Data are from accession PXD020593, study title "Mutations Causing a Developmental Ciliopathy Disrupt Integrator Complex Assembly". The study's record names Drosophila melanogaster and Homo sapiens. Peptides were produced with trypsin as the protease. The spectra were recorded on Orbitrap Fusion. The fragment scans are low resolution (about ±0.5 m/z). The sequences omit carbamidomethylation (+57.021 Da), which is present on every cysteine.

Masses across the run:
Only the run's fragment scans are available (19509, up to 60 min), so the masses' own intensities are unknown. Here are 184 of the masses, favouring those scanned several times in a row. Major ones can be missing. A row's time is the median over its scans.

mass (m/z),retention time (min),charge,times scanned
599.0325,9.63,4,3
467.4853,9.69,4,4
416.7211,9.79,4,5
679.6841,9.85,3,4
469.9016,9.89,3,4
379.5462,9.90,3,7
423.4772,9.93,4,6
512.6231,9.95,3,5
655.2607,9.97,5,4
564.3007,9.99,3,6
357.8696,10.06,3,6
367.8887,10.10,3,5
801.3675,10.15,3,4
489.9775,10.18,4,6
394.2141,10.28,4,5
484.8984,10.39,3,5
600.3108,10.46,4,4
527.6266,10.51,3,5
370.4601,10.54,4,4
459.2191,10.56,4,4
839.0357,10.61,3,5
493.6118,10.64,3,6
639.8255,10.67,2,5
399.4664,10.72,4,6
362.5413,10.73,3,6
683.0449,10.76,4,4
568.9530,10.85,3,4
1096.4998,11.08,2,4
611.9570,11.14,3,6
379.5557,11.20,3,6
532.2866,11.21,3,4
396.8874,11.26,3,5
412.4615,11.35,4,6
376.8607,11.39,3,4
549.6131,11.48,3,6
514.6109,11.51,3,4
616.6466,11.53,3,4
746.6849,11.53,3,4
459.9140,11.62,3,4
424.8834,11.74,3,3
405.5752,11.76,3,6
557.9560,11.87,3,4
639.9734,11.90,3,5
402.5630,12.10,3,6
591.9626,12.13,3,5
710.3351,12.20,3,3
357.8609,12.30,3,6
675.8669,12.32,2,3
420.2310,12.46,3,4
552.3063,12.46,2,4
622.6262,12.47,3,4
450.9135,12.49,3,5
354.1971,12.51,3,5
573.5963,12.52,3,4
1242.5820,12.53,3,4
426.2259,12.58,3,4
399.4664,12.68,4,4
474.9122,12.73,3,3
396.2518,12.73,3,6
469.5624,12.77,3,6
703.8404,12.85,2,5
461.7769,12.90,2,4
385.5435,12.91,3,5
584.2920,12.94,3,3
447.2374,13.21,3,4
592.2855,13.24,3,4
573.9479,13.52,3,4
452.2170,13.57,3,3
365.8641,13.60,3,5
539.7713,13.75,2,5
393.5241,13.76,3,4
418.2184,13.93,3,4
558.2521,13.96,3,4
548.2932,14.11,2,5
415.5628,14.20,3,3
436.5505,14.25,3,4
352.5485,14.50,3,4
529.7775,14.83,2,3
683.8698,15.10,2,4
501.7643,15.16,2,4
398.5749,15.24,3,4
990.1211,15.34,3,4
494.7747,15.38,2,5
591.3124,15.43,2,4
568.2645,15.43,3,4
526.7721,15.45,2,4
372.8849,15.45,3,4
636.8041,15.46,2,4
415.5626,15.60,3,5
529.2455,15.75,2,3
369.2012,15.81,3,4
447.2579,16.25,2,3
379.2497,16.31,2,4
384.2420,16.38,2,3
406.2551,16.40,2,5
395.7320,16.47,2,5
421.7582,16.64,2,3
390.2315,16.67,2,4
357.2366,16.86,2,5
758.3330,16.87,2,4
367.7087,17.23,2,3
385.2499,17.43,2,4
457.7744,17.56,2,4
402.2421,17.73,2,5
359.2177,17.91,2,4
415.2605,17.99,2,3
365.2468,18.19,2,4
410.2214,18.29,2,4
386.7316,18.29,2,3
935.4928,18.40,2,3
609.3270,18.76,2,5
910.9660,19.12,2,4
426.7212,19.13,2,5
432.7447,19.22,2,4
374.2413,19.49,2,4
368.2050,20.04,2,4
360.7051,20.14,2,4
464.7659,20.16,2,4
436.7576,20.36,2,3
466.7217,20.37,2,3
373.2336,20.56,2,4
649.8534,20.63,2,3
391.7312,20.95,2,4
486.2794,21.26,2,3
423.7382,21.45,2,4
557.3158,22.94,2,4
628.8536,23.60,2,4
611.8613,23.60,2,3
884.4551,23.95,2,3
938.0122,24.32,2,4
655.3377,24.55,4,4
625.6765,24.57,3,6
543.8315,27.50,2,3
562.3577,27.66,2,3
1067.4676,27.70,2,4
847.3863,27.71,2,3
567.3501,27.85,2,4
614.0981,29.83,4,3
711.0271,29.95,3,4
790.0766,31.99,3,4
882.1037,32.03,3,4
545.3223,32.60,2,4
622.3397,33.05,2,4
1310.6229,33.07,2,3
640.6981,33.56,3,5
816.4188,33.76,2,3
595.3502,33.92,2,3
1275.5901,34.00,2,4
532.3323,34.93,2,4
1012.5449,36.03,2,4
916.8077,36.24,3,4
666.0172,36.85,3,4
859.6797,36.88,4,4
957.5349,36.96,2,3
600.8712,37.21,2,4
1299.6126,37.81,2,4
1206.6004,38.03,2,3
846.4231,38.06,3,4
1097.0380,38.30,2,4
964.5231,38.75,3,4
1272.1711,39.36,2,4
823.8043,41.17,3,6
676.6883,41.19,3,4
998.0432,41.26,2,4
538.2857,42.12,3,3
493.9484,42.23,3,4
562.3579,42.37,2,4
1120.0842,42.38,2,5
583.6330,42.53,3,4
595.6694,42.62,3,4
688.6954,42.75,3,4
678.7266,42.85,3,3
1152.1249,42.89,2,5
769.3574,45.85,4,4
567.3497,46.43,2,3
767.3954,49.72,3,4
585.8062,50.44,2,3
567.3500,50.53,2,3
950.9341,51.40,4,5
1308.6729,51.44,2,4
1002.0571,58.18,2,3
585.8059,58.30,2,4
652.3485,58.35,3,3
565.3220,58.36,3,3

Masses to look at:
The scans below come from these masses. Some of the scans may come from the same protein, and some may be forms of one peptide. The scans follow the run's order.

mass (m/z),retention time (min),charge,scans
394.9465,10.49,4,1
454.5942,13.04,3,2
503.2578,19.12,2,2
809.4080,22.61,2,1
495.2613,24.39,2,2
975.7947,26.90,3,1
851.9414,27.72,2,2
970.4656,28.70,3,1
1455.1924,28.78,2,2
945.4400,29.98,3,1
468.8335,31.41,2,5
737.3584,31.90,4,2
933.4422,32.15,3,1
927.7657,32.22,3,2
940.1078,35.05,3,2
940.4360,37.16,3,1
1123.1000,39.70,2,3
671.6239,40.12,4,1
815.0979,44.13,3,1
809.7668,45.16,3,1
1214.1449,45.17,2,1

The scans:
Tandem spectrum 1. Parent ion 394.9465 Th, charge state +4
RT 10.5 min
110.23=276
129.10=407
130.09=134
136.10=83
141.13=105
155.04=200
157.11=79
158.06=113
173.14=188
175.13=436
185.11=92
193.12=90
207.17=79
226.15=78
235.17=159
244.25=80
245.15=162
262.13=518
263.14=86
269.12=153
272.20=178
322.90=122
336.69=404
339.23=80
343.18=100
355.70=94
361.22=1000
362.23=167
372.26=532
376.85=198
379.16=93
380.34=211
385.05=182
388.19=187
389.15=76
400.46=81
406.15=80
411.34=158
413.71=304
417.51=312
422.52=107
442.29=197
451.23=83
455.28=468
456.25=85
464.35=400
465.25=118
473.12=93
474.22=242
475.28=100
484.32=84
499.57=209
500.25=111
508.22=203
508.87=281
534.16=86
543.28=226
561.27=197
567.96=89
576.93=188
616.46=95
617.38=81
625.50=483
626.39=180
Identified fragments: 175.13 -> y1; 262.13 -> y2; 361.22 -> y3; 474.22 -> y4; 561.27 -> y5; 417.51 -> y8^2+; 269.12 -> b2; 406.15 -> b3; 336.69 -> b5^2+; 372.26 -> b6^2+; 473.12 -> b8^2+; 157.11 -> y1-H2O; 158.06 -> y1-NH3; 244.25 -> y2-H2O; 245.15 -> y2-NH3; 343.18 -> y3-H2O; 388.19 -> b3-H2O; 413.71 -> b7-H2O^2+; 464.35 -> b8-H2O^2+; 508.87 -> b9^2+ or y10-H2O^2+; 362.23 -> y3 M+1; 475.28 -> y4 M+1
Interpretation: HMHHEATTASLVSR - 0.99
Source protein: Integrator complex subunit 7 (defl, Q9VT41, Drosophila melanogaster)

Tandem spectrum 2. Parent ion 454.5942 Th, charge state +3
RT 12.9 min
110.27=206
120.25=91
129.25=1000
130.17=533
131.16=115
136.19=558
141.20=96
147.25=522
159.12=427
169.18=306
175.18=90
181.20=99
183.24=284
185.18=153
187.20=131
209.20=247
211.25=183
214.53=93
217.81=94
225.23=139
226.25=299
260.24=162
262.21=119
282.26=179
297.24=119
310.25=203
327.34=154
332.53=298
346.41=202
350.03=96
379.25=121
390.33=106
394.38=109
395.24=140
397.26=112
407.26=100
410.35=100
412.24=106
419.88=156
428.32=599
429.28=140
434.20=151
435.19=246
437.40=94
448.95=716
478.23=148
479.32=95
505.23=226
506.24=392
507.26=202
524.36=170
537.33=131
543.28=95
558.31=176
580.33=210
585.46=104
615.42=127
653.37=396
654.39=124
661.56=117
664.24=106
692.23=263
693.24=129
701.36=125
Identified fragments: 147.25 -> y1; 260.24 -> y2; 428.32 -> y4; 653.37 -> y6; 327.34 -> y6^2+; 524.36 -> y9^2+; 262.21 -> b5^2+; 129.25 -> y1-H2O; 434.20 -> b4-H2O; 505.23 -> b5-H2O; 506.24 -> b5-NH3; 448.95 -> parent-H2O^3+; 110.27 -> H immonium; 159.12 -> W immonium; 429.28 -> y4 M+1; 654.39 -> y6 M+1
Interpretation: QSVHAWPKPAIK - 0.99
Source protein: Integrator complex subunit 7 (defl, Q9VT41, Drosophila melanogaster)

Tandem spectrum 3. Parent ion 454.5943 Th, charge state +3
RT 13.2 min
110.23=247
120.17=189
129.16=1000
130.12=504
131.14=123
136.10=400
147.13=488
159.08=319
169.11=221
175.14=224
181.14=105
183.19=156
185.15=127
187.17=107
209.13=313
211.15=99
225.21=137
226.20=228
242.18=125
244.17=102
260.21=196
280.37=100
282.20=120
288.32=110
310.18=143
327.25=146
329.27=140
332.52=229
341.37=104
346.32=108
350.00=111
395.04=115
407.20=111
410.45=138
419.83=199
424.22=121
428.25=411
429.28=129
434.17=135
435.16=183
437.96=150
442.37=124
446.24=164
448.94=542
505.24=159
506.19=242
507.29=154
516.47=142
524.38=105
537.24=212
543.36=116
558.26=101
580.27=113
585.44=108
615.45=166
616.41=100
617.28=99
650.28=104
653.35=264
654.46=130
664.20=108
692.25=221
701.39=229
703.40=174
Same precursor as scan 2 and at about the same time. The peaks in common include scan 2's y1, y2, y4, y6, y6^2+ and y9^2+.
Identified fragments: 147.13 -> y1; 260.21 -> y2; 428.25 -> y4; 653.35 -> y6; 327.25 -> y6^2+; 524.38 -> y9^2+; 516.47 -> b9^2+; 129.16 -> y1-H2O; 434.17 -> b4-H2O; 505.24 -> b5-H2O; 448.94 -> parent-H2O^3+; 110.23 -> H immonium; 159.08 -> W immonium; 429.28 -> y4 M+1; 654.46 -> y6 M+1
Interpretation: QSVHAWPKPAIK - 0.99
Source protein: Integrator complex subunit 7 (defl, Q9VT41, Drosophila melanogaster)

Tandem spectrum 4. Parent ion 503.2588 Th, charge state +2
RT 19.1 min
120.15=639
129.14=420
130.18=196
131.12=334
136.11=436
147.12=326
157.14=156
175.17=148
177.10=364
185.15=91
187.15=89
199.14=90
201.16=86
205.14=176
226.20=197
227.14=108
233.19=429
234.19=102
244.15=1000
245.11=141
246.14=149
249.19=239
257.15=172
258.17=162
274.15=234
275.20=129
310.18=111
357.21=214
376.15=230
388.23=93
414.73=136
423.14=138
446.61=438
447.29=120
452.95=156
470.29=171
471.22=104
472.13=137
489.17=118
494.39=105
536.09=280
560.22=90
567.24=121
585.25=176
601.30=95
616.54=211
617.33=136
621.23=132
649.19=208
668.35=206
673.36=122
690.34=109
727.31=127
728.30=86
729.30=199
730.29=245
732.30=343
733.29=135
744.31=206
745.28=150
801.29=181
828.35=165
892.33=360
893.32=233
Identified fragments: 147.12 -> y1; 244.15 -> y2; 357.21 -> y3; 470.29 -> y4; 585.25 -> y5; 732.30 -> y6; 892.33 -> y7; 446.61 -> y7^2+; 274.15 -> b2; 536.09 -> b4; 649.19 -> b5; 129.14 -> y1-H2O; 744.31 -> b6-H2O; 246.14 -> a2; 494.39 -> parent-H2O^2+; 733.29 -> y6 M+1; 893.32 -> y7 M+1
Interpretation: LCM(ox)DLLPK - 0.99
Source protein: Integrator complex subunit 7 (defl, Q9VT41, Drosophila melanogaster)

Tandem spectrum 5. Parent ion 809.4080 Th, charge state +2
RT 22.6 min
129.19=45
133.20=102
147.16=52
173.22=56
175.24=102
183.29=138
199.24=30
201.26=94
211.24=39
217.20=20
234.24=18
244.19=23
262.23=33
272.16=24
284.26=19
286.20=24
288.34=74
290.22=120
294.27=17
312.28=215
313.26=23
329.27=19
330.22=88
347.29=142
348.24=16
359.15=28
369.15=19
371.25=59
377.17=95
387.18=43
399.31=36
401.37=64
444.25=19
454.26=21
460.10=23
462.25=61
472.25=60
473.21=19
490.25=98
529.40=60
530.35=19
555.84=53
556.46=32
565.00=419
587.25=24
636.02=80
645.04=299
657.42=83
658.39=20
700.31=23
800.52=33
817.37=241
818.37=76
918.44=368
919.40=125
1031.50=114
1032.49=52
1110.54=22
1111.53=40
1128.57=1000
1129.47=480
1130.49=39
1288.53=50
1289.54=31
Identified fragments: 175.24 -> y1; 288.34 -> y2; 401.37 -> y3; 529.40 -> y4; 657.42 -> y5; 817.37 -> y6; 918.44 -> y7; 1031.50 -> y8; 1128.57 -> y9; 565.00 -> y9^2+; 1288.53 -> y10; 645.04 -> y10^2+; 201.26 -> b2; 330.22 -> b3; 490.25 -> b4; 587.25 -> b5; 700.31 -> b6; 1110.54 -> y9-H2O; 1111.53 -> y9-NH3; 183.29 -> b2-H2O; 312.28 -> b3-H2O; 472.25 -> b4-H2O; 173.22 -> a2; 462.25 -> a4; 473.21 -> b4-H2O M+1; 530.35 -> y4 M+1; 658.39 -> y5 M+1; 818.37 -> y6 M+1; 919.40 -> y7 M+1; 1032.49 -> y8 M+1; 1129.47 -> y9 M+1; 1289.54 -> y10 M+1
Interpretation: LSECPLTCQQLLR - 0.99
Source protein: Integrator complex subunit 7 (defl, Q9VT41, Drosophila melanogaster)

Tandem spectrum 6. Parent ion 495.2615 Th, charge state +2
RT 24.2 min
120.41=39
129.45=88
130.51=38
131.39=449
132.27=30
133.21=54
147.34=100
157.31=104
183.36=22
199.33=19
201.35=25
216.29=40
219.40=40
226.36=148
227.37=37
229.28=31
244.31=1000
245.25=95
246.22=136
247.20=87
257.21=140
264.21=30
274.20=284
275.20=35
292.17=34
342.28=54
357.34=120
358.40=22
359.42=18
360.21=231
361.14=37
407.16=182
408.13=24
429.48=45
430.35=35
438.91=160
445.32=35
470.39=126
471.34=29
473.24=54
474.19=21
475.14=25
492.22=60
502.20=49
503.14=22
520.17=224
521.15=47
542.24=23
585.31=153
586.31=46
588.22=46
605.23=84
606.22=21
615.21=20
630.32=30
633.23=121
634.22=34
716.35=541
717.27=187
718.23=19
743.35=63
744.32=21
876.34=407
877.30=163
Against scan 4, the neutral mass is about 15.99 Da lighter. Recurring here: that scan's b2, y1, y2, y3, y4 and y5. Moved by the same mass, divided by the ion's charge: scan 4's b4 to 520.17, b5 to 633.23, y6 to 716.35, y7 to 876.34, y7^2+ to 438.91.
Identified fragments: 147.34 -> y1; 244.31 -> y2; 357.34 -> y3; 470.39 -> y4; 585.31 -> y5; 716.35 -> y6; 876.34 -> y7; 438.91 -> y7^2+; 274.20 -> b2; 520.17 -> b4; 633.23 -> b5; 502.20 -> b4-H2O; 615.21 -> b5-H2O; 246.22 -> a2; 492.22 -> a4; 358.40 -> y3 M+1; 471.34 -> y4 M+1; 503.14 -> b4-H2O M+1; 521.15 -> b4 M+1; 586.31 -> y5 M+1; 634.22 -> b5 M+1; 717.27 -> y6 M+1; 877.30 -> y7 M+1
Interpretation: LCMDLLPK - 0.99
Source protein: Integrator complex subunit 7 (defl, Q9VT41, Drosophila melanogaster)

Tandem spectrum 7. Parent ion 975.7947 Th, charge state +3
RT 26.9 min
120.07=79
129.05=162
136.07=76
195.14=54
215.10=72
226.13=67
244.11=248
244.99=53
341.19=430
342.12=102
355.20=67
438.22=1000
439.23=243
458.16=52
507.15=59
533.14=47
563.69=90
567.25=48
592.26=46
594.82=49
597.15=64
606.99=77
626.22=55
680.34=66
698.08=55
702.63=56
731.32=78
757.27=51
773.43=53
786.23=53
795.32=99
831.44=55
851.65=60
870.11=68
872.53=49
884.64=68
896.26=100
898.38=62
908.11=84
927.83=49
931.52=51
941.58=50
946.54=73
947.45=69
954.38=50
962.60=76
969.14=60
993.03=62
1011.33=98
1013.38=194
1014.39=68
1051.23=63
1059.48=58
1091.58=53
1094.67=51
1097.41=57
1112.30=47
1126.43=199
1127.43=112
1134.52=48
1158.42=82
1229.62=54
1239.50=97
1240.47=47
Identified fragments: 244.11 -> y2; 341.19 -> y3; 438.22 -> y4; 680.34 -> y6; 795.32 -> y7; 896.26 -> y8; 1011.33 -> y9; 1158.42 -> y10; 1229.62 -> y11; 597.15 -> b5; 898.38 -> b8; 1013.38 -> b9; 507.15 -> b9^2+; 1126.43 -> b10; 563.69 -> b10^2+; 1239.50 -> b11; 129.05 -> y1-H2O; 226.13 -> y2-H2O; 120.07 -> F immonium; 136.07 -> Y immonium; 439.23 -> y4 M+1; 1127.43 -> b10 M+1; 1240.47 -> b11 M+1
Interpretation: KYAFSTAEDLIVDENAM(ox)DTDELPPPK - 0.99
Source protein: Integrator complex subunit 7 (defl, Q9VT41, Drosophila melanogaster)

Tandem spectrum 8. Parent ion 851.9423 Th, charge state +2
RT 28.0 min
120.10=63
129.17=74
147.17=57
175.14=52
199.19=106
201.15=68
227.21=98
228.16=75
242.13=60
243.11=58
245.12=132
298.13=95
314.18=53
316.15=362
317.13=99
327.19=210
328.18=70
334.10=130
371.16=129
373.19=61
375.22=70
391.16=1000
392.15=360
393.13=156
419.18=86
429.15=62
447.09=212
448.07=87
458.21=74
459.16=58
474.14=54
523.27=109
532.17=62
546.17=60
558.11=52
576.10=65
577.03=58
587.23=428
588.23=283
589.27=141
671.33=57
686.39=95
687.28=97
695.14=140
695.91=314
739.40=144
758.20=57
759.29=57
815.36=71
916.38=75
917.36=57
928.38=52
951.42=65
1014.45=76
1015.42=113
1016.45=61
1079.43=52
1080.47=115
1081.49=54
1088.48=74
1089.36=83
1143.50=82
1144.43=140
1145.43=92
Identified fragments: 147.17 -> y1; 391.16 -> y3; 587.23 -> y5; 686.39 -> y6; 1014.45 -> y9; 1143.50 -> y10; 201.15 -> b2; 316.15 -> b3; 447.09 -> b4; 129.17 -> y1-H2O; 373.19 -> y3-H2O; 298.13 -> b3-H2O; 429.15 -> b4-H2O; 671.33 -> b6-H2O; 759.29 -> b7-NH3; 419.18 -> a4; 532.17 -> a5; 392.15 -> y3 M+1; 448.07 -> b4 M+1
Interpretation: ISDMIESLQVPVPM(ox)K - 0.99
Source protein: Integrator complex subunit 7 (defl, Q9VT41, Drosophila melanogaster)

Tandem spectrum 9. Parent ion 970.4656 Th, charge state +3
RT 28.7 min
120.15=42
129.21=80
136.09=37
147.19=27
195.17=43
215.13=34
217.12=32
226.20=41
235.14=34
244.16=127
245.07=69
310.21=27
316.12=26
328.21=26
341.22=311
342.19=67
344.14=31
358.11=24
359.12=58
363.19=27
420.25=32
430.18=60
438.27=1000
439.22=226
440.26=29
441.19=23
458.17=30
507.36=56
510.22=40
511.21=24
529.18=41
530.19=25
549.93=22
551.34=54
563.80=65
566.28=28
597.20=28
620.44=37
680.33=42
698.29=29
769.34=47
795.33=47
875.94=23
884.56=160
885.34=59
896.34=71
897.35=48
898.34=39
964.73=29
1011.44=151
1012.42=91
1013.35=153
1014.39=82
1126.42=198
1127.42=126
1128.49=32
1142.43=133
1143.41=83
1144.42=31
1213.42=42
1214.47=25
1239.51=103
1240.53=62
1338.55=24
Against scan 7, this peptide measures about 15.99 Da lighter. The peaks in common include that scan's b10^2+, b11, y2, y3, y4, y7, y8 and y9. Shifted by that mass: that scan's y10 to 1142.43, y11 to 1213.42.
Identified fragments: 147.19 -> y1; 244.16 -> y2; 341.22 -> y3; 438.27 -> y4; 551.34 -> y5; 795.33 -> y7; 896.34 -> y8; 1011.44 -> y9; 1142.43 -> y10; 1213.42 -> y11; 363.19 -> b3; 510.22 -> b4; 597.20 -> b5; 698.29 -> b6; 769.34 -> b7; 1013.35 -> b9; 1126.42 -> b10; 563.80 -> b10^2+; 1239.51 -> b11; 620.44 -> b11^2+; 1338.55 -> b12; 884.56 -> b16^2+; 420.25 -> y4-H2O; 120.15 -> F immonium; 136.09 -> Y immonium; 439.22 -> y4 M+1; 897.35 -> y8 M+1; 1012.42 -> y9 M+1; 1014.39 -> b9 M+1; 1127.42 -> b10 M+1; 1143.41 -> y10 M+1; 1214.47 -> y11 M+1; 1240.53 -> b11 M+1
Interpretation: KYAFSTAEDLIVDENAMDTDELPPPK - 0.99
Source protein: Integrator complex subunit 7 (defl, Q9VT41, Drosophila melanogaster)

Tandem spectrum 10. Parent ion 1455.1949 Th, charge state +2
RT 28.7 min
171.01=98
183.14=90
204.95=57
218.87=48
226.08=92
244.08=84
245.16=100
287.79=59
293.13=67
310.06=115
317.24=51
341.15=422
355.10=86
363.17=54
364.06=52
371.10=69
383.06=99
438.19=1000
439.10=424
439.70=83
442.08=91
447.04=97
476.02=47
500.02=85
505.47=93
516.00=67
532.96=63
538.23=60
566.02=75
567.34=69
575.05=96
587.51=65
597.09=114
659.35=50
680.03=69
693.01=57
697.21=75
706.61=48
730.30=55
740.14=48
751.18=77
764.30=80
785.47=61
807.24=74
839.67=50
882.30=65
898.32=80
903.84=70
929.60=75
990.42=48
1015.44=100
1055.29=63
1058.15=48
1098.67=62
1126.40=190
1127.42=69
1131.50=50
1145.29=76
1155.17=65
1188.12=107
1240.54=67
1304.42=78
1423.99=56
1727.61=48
Same neutral mass as scan 9, at another charge and at about the same time. Shared peaks include scan 9's b3, b5, b10, y2, y3 and y4.
Identified fragments: 244.08 -> y2; 341.15 -> y3; 438.19 -> y4; 363.17 -> b3; 597.09 -> b5; 898.32 -> b8; 1126.40 -> b10; 226.08 -> y2-H2O; 751.18 -> b7-H2O; 1127.42 -> b10 M+1
Interpretation: KYAFSTAEDLIVDENAMDTDELPPPK - 0.90
Source protein: Integrator complex subunit 7 (defl, Q9VT41, Drosophila melanogaster)

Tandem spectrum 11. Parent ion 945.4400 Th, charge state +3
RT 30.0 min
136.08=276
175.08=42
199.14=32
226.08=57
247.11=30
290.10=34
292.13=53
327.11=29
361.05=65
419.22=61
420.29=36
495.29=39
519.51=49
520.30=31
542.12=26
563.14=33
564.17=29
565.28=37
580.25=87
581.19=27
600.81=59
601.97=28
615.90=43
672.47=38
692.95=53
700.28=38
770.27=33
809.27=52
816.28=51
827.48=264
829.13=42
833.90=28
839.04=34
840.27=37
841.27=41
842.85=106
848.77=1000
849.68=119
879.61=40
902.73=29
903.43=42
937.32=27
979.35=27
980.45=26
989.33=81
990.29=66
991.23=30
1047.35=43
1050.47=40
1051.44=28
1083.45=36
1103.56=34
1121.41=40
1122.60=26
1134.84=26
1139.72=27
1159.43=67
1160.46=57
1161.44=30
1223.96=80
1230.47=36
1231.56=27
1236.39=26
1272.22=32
Identified fragments: 175.08 -> y1; 563.14 -> y4; 700.28 -> y5; 989.33 -> y7; 1159.43 -> y9; 580.25 -> y9^2+; 1230.47 -> y10; 1223.96 -> y21^2+; 1272.22 -> y22^2+; 848.77 -> y22^3+; 292.13 -> b3; 136.08 -> Y immonium; 1160.46 -> y9 M+1; 1231.56 -> y10 M+1
Interpretation: GAYPPANAELM(ox)CEALAGLCEHFQLR - 0.99
Source protein: Integrator complex subunit 7 (defl, Q9VT41, Drosophila melanogaster)

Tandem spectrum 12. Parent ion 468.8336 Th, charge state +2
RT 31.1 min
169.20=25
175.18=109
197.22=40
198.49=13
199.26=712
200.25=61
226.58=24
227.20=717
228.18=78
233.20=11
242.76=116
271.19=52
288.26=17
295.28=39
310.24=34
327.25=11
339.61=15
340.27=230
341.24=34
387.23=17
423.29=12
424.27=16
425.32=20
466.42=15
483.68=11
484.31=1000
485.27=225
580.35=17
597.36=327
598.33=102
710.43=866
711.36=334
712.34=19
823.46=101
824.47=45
Identified fragments: 175.18 -> y1; 387.23 -> y3; 484.31 -> y4; 242.76 -> y4^2+; 597.36 -> y5; 710.43 -> y6; 823.46 -> y7; 227.20 -> b2; 340.27 -> b3; 271.19 -> y2-NH3; 199.26 -> a2; 425.32 -> a4; 485.27 -> y4 M+1; 598.33 -> y5 M+1; 711.36 -> y6 M+1; 824.47 -> y7 M+1
Interpretation: LLLIPVLR - 0.99
Source protein: Integrator complex subunit 7 (defl, Q9VT41, Drosophila melanogaster)

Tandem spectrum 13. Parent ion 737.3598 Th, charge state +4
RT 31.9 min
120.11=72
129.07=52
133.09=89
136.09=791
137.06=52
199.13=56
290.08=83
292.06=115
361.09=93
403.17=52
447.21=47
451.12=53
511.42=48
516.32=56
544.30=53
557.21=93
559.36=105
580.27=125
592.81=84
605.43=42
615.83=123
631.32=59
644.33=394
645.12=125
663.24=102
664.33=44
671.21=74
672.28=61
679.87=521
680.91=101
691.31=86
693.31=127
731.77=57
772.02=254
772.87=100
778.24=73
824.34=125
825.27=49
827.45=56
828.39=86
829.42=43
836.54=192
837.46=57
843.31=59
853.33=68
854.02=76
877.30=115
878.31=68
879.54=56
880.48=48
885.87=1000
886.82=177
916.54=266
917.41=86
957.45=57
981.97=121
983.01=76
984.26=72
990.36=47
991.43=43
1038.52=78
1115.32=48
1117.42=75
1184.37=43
Identified fragments: 544.30 -> y4; 691.31 -> y5; 828.39 -> y6; 957.45 -> y7; 1117.42 -> y8; 559.36 -> y8^2+; 615.83 -> y9^2+; 644.33 -> y10^2+; 679.87 -> y11^2+; 772.02 -> y13^2+; 836.54 -> y14^2+; 916.54 -> y15^2+; 981.97 -> y16^2+; 1038.52 -> y17^2+; 885.87 -> y23^3+; 292.06 -> b3; 557.21 -> b6; 671.21 -> b7; 1115.32 -> b11; 361.09 -> a4; 120.11 -> F immonium; 136.09 -> Y immonium; 829.42 -> y6 M+1
Interpretation: GAYPPANAELMCEALAGLCEHFQLRK - 0.99
Source protein: Integrator complex subunit 7 (defl, Q9VT41, Drosophila melanogaster)

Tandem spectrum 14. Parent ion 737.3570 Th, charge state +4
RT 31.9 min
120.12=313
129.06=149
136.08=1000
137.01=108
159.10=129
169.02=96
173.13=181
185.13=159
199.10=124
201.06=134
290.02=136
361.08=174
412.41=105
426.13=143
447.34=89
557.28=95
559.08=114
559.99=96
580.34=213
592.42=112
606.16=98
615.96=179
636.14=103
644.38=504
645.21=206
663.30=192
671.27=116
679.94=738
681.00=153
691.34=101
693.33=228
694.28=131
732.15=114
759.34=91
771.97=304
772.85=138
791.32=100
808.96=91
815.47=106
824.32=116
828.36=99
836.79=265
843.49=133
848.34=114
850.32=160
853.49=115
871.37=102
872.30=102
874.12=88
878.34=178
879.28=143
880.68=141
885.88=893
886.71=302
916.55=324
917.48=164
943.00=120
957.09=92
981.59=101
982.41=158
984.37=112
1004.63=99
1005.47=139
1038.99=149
Same precursor as scan 13 and at about the same time. Recurring here: scan 13's y9^2+, y10^2+, y11^2+, y13^2+, y14^2+, y15^2+, y17^2+ and y23^3+.
Identified fragments: 691.34 -> y5; 828.36 -> y6; 615.96 -> y9^2+; 644.38 -> y10^2+; 679.94 -> y11^2+; 771.97 -> y13^2+; 836.79 -> y14^2+; 916.55 -> y15^2+; 1038.99 -> y17^2+; 885.88 -> y23^3+; 129.06 -> b2; 557.28 -> b6; 671.27 -> b7; 871.37 -> b9; 984.37 -> b10; 120.12 -> F immonium; 136.08 -> Y immonium
Interpretation: GAYPPANAELMCEALAGLCEHFQLRK - 0.99
Source protein: Integrator complex subunit 7 (defl, Q9VT41, Drosophila melanogaster)

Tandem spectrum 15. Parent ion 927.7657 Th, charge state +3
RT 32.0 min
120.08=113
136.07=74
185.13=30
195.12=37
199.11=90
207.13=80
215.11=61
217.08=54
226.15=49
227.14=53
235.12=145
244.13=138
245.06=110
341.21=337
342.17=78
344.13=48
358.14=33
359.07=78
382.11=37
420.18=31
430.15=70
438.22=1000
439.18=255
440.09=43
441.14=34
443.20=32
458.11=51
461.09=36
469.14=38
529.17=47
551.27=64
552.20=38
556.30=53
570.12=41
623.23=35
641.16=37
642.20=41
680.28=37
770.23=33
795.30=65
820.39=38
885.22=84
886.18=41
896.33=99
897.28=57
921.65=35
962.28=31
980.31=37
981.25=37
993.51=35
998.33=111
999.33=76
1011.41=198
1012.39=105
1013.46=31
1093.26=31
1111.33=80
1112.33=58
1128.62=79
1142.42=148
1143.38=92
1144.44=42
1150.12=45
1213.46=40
Relative to scan 9, the neutral mass is about 128.10 Da lighter. The peaks in common include scan 9's y3, y4, y5, y7, y8, y9, y10 and y11. Moved by the same mass: scan 9's b4 to 382.11 (b3 here), b5 to 469.14 (b4 here), b6 to 570.12 (b5 here), b7 to 641.16 (b6 here), b9 to 885.22 (b8 here).
Identified fragments: 244.13 -> y2; 341.21 -> y3; 438.22 -> y4; 551.27 -> y5; 680.28 -> y6; 795.30 -> y7; 896.33 -> y8; 1011.41 -> y9; 1142.42 -> y10; 1213.46 -> y11; 382.11 -> b3; 469.14 -> b4; 570.12 -> b5; 641.16 -> b6; 770.23 -> b7; 885.22 -> b8; 998.33 -> b9; 820.39 -> b15^2+; 420.18 -> y4-H2O; 217.08 -> b2-H2O; 623.23 -> b6-H2O; 980.31 -> b9-H2O; 207.13 -> a2; 235.12 -> b2 or b4^2+; 120.08 -> F immonium; 439.18 -> y4 M+1; 886.18 -> b8 M+1; 897.28 -> y8 M+1; 999.33 -> b9 M+1; 1012.39 -> y9 M+1; 1143.38 -> y10 M+1
Interpretation: YAFSTAEDLIVDENAMDTDELPPPK - 0.99
Source protein: Integrator complex subunit 7 (defl, Q9VT41, Drosophila melanogaster)

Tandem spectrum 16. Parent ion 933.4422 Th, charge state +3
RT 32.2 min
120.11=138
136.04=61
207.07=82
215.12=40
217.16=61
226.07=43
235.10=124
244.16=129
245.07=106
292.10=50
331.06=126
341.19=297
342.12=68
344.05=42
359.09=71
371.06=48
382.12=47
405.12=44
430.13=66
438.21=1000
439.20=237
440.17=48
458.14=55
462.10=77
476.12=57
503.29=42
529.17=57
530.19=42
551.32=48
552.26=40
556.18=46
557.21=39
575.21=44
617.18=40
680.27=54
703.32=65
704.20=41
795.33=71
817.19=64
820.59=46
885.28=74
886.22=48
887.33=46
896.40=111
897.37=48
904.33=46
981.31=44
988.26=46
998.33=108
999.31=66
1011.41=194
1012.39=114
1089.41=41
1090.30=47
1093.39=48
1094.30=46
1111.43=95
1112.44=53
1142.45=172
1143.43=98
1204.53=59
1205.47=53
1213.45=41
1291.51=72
Identified fragments: 244.16 -> y2; 341.19 -> y3; 438.21 -> y4; 551.32 -> y5; 680.27 -> y6; 795.33 -> y7; 896.40 -> y8; 1011.41 -> y9; 235.10 -> b2; 382.12 -> b3; 885.28 -> b8; 998.33 -> b9; 1111.43 -> b10; 226.07 -> y2-H2O; 1093.39 -> b10-H2O; 207.07 -> a2; 120.11 -> F immonium; 439.20 -> y4 M+1; 886.22 -> b8 M+1; 897.37 -> y8 M+1; 999.31 -> b9 M+1; 1012.39 -> y9 M+1; 1112.44 -> b10 M+1
Interpretation: YAFSTAEDLIVDENAM(ox)DTDELPPPK isolated at M+1 - 0.85; else YAFSTAEDLIVDEN(deam)AM(ox)DTDELPPPK - 0.05
Deamidation and a 13C precursor both add about 1 Da.
Source protein: Integrator complex subunit 7 (defl, Q9VT41, Drosophila melanogaster)

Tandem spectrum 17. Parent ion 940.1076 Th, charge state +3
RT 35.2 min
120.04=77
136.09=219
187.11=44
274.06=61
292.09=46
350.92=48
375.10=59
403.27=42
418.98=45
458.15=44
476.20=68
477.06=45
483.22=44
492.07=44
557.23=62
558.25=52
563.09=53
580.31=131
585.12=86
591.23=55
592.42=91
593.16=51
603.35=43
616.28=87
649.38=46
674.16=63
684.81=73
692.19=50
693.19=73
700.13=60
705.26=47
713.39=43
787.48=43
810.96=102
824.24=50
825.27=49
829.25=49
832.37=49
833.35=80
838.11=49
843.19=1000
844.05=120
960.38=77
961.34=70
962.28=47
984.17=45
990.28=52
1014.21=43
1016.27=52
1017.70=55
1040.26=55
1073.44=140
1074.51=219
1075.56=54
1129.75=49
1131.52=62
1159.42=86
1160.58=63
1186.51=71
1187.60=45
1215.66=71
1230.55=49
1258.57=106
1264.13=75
Against scan 11, the neutral mass is about 16.00 Da lighter. Shared peaks include scan 11's b3, y9, y9^2+ and y10. Moved by the same mass, divided by the ion's charge: scan 11's y21^2+ to 1215.66, y22^2+ to 1264.13, y22^3+ to 843.19.
Identified fragments: 1159.42 -> y9; 580.31 -> y9^2+; 1230.55 -> y10; 616.28 -> y10^2+; 1074.51 -> y18^2+; 1131.52 -> y19^2+; 1215.66 -> y21^2+; 810.96 -> y21^3+; 1264.13 -> y22^2+; 843.19 -> y22^3+; 292.09 -> b3; 557.23 -> b6; 274.06 -> b3-H2O; 1258.57 -> b12-NH3; 120.04 -> F immonium; 136.09 -> Y immonium; 1160.58 -> y9 M+1
Interpretation: GAYPPANAELMCEALAGLCEHFQLR - 0.90
Source protein: Integrator complex subunit 7 (defl, Q9VT41, Drosophila melanogaster)

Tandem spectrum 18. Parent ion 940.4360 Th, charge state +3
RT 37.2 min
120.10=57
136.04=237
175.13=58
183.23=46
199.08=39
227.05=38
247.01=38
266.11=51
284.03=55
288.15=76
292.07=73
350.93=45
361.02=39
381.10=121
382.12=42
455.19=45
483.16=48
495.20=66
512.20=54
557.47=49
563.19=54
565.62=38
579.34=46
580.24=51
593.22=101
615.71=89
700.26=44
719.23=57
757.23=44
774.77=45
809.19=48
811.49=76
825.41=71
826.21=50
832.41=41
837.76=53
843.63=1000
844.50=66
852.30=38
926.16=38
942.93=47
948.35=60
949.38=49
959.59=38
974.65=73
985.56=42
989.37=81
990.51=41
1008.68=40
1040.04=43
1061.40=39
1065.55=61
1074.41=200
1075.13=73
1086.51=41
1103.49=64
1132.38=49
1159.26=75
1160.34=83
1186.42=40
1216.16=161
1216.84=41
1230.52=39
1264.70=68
Against scan 17, the neutral mass is about 0.99 Da heavier. The peaks in common include that scan's b3, y9^2+, y10, y18^2+ and y22^3+.
Identified fragments: 175.13 -> y1; 288.15 -> y2; 563.19 -> y4; 700.26 -> y5; 989.37 -> y7; 495.20 -> y7^2+; 580.24 -> y9^2+; 1230.52 -> y10; 615.71 -> y10^2+; 852.30 -> y14^2+; 974.65 -> y16^2+; 1074.41 -> y18^2+; 1216.16 -> y21^2+; 1264.70 -> y22^2+; 843.63 -> y22^3+; 292.07 -> b3; 985.56 -> b10; 120.10 -> F immonium; 136.04 -> Y immonium; 990.51 -> y7 M+1
Interpretation: GAYPPAN(deam)AELMCEALAGLCEHFQLR - 0.95
Source protein: Integrator complex subunit 7 (defl, Q9VT41, Drosophila melanogaster)

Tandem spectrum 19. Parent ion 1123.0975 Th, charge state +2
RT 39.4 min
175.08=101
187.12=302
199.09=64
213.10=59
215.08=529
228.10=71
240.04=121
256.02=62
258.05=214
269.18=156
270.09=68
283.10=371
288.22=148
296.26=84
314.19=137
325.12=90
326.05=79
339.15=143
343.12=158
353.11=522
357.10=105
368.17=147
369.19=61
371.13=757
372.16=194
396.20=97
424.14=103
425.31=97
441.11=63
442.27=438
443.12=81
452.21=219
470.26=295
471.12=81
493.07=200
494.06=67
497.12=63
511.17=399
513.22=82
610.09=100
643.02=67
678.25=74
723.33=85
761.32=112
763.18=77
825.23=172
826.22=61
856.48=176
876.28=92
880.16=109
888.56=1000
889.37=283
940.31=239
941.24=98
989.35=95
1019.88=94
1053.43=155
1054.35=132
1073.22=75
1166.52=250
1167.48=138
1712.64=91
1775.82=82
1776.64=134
Identified fragments: 175.08 -> y1; 288.22 -> y2; 678.25 -> y5; 825.23 -> y6; 940.31 -> y7; 1053.43 -> y8; 1166.52 -> y9; 1775.82 -> y15; 888.56 -> y15^2+; 215.08 -> b2; 314.19 -> b3; 371.13 -> b4; 470.26 -> b5; 513.22 -> y4-H2O; 296.26 -> b3-H2O; 353.11 -> b4-H2O; 452.21 -> b5-H2O; 187.12 -> a2; 343.12 -> a4; 442.27 -> a5; 372.16 -> b4 M+1; 471.12 -> b5 M+1; 826.22 -> y6 M+1; 941.24 -> y7 M+1; 1054.35 -> y8 M+1; 1167.48 -> y9 M+1
Interpretation: TLVGVPGQLDVLLDFM(ox)QDLR - 0.99
Source protein: Integrator complex subunit 7 (defl, Q9VT41, Drosophila melanogaster)

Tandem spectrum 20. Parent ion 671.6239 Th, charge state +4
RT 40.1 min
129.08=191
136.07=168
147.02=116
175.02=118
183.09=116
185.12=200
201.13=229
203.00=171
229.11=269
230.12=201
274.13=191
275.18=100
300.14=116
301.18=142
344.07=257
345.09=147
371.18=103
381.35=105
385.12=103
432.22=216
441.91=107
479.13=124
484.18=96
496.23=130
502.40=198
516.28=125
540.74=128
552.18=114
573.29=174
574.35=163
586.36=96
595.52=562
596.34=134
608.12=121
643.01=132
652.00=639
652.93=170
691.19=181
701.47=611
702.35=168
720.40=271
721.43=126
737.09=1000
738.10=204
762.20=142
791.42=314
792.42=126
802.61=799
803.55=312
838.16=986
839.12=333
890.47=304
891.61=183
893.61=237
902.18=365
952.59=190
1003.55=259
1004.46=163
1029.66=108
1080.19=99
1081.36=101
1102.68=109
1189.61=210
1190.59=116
Identified fragments: 147.02 -> y1; 516.28 -> y4; 573.29 -> y5; 720.40 -> y6; 791.42 -> y7; 890.47 -> y8; 1003.55 -> y9; 502.40 -> y9^2+; 1102.68 -> y10; 1189.61 -> y11; 595.52 -> y11^2+; 652.00 -> y12^2+; 701.47 -> y13^2+; 737.09 -> y14^2+; 802.61 -> y15^2+; 838.16 -> y16^2+; 902.18 -> y17^2+; 952.59 -> y18^2+; 229.11 -> b2; 344.07 -> b3; 608.12 -> b5; 643.01 -> y12-H2O^2+; 1029.66 -> y20-H2O^2+; 762.20 -> b7-H2O; 201.13 -> a2; 479.13 -> a4; 691.19 -> b6-H2O or b13^2+; 136.07 -> Y immonium; 721.43 -> y6 M+1; 792.42 -> y7 M+1; 891.61 -> y8 M+1; 1004.46 -> y9 M+1; 1190.59 -> y11 M+1
Interpretation: LDDYTTATQAMAVLSVLVAFGLKKK - 0.99
Source protein: Integrator complex subunit 7 (defl, Q9VT41, Drosophila melanogaster)

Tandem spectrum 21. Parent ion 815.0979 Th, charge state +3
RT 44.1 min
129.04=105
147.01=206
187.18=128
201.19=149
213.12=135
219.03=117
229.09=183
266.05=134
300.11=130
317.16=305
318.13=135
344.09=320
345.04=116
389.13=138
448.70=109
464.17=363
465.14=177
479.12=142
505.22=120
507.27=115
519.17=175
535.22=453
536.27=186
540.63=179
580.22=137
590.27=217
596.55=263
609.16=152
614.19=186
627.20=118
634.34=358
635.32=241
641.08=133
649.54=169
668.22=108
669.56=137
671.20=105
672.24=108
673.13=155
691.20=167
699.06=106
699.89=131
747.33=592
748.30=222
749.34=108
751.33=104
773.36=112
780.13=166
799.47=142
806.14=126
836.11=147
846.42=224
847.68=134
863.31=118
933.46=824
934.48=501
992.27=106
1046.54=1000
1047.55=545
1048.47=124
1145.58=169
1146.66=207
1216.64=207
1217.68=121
Relative to scan 20, this peptide measures about 240.19 Da lighter. The peaks in common include that scan's b2, b3 and y1.
Identified fragments: 147.01 -> y1; 317.16 -> y3; 464.17 -> y4; 535.22 -> y5; 634.34 -> y6; 747.33 -> y7; 846.42 -> y8; 933.46 -> y9; 1046.54 -> y10; 1145.58 -> y11; 1216.64 -> y12; 229.09 -> b2; 344.09 -> b3; 780.13 -> b7; 614.19 -> b11^2+; 799.47 -> b15^2+; 129.04 -> y1-H2O; 300.11 -> y3-NH3; 691.20 -> b6-H2O; 863.31 -> b8-H2O; 992.27 -> b9-NH3; 479.12 -> a4; 536.27 -> y5 M+1; 748.30 -> y7 M+1; 934.48 -> y9 M+1; 1047.55 -> y10 M+1; 1217.68 -> y12 M+1
Interpretation: LDDYTTATQAM(ox)AVLSVLVAFGLK - 0.99
Source protein: Integrator complex subunit 7 (defl, Q9VT41, Drosophila melanogaster)

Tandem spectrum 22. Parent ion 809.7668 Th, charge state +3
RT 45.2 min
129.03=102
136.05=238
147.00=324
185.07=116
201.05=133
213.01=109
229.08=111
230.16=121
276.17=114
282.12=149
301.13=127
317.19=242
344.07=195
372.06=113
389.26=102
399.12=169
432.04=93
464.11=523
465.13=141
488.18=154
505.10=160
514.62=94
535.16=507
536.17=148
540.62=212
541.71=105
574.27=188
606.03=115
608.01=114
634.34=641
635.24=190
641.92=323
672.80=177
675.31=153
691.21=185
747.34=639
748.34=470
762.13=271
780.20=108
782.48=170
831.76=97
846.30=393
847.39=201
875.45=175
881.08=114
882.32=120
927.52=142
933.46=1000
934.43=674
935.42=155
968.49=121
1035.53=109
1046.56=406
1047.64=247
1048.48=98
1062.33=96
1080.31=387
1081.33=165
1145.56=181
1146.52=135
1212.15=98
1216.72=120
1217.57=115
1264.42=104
Compared with scan 21, this peptide measures about 15.99 Da lighter. Shared peaks include that scan's y5, y6, y7, y8, y9, y10, y11 and y12. Shifted by that mass, divided by the ion's charge: that scan's b11^2+ to 606.03.
Identified fragments: 147.00 -> y1; 317.19 -> y3; 464.11 -> y4; 535.16 -> y5; 634.34 -> y6; 747.34 -> y7; 846.30 -> y8; 933.46 -> y9; 1046.56 -> y10; 1145.56 -> y11; 1216.72 -> y12; 229.08 -> b2; 344.07 -> b3; 608.01 -> b5; 780.20 -> b7; 881.08 -> b8; 1080.31 -> b10; 606.03 -> b11^2+; 641.92 -> b12^2+; 129.03 -> y1-H2O; 762.13 -> b7-H2O; 1062.33 -> b10-H2O; 1264.42 -> b12-H2O; 782.48 -> b15-H2O^2+; 831.76 -> b16-H2O^2+; 201.05 -> a2; 691.21 -> b13^2+ or b6-H2O; 136.05 -> Y immonium; 465.13 -> y4 M+1; 536.17 -> y5 M+1; 635.24 -> y6 M+1; 847.39 -> y8 M+1; 934.43 -> y9 M+1; 1047.64 -> y10 M+1; 1081.33 -> b10 M+1; 1146.52 -> y11 M+1; 1217.57 -> y12 M+1
Interpretation: LDDYTTATQAMAVLSVLVAFGLK - 0.99
Source protein: Integrator complex subunit 7 (defl, Q9VT41, Drosophila melanogaster)

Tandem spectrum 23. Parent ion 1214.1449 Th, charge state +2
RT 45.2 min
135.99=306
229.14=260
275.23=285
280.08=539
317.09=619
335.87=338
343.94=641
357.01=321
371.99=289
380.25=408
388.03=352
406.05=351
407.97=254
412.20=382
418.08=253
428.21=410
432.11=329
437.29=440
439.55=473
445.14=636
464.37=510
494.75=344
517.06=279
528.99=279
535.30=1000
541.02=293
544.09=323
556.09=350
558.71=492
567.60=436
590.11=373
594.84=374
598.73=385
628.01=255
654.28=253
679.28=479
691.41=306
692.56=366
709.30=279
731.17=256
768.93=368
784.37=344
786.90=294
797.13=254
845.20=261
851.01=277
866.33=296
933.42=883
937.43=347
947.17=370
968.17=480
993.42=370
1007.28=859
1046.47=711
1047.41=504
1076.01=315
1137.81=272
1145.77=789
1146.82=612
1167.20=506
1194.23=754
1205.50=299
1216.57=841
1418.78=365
The same neutral mass as scan 22, at another charge and at about the same time. Recurring here: scan 22's b3, y3, y4, y5, y9, y10, y11 and y12.
Identified fragments: 317.09 -> y3; 464.37 -> y4; 535.30 -> y5; 933.42 -> y9; 1046.47 -> y10; 1145.77 -> y11; 1216.57 -> y12; 1418.78 -> y14; 229.14 -> b2; 343.94 -> b3; 709.30 -> b6; 517.06 -> y5-H2O; 851.01 -> y17-H2O^2+; 590.11 -> b5-H2O; 135.99 -> Y immonium; 1047.41 -> y10 M+1; 1146.82 -> y11 M+1
Interpretation: LDDYTTATQAMAVLSVLVAFGLK - 0.99
Source protein: Integrator complex subunit 7 (defl, Q9VT41, Drosophila melanogaster)

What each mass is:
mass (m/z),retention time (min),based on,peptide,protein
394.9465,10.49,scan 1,HMHHEATTASLVSR,defl
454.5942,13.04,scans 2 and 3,QSVHAWPKPAIK,defl
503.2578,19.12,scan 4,LCM(ox)DLLPK,defl
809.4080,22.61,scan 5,LSECPLTCQQLLR,defl
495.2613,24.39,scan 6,LCMDLLPK,defl
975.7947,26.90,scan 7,KYAFSTAEDLIVDENAM(ox)DTDELPPPK,defl
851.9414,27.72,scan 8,ISDMIESLQVPVPM(ox)K,defl
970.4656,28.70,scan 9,KYAFSTAEDLIVDENAMDTDELPPPK,defl
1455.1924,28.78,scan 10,KYAFSTAEDLIVDENAMDTDELPPPK,defl
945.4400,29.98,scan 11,GAYPPANAELM(ox)CEALAGLCEHFQLR,defl
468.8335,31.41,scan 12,LLLIPVLR,defl
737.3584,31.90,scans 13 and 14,GAYPPANAELMCEALAGLCEHFQLRK,defl
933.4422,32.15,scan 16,YAFSTAEDLIVDENAM(ox)DTDELPPPK isolated at M+1,defl
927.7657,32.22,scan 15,YAFSTAEDLIVDENAMDTDELPPPK,defl
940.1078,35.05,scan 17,GAYPPANAELMCEALAGLCEHFQLR,defl
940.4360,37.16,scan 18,GAYPPAN(deam)AELMCEALAGLCEHFQLR,defl
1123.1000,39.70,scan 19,TLVGVPGQLDVLLDFM(ox)QDLR,defl
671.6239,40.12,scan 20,LDDYTTATQAMAVLSVLVAFGLKKK,defl
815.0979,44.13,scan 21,LDDYTTATQAM(ox)AVLSVLVAFGLK,defl
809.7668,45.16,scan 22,LDDYTTATQAMAVLSVLVAFGLK,defl
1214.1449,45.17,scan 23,LDDYTTATQAMAVLSVLVAFGLK,defl

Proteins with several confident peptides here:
- Scans 1, 2, 3, 4, 5, 6, 7, 8, 9, 10, 11, 12, 13, 14, 15, 16, 17, 18, 19, 20, 21, 22 and 23: 13 peptides of Integrator complex subunit 7 (defl, Q9VT41, Drosophila melanogaster). These scans cover residues 182-226, 247-266, 284-295, 320-332, 349-373 and 440-490 of its 1001 residues.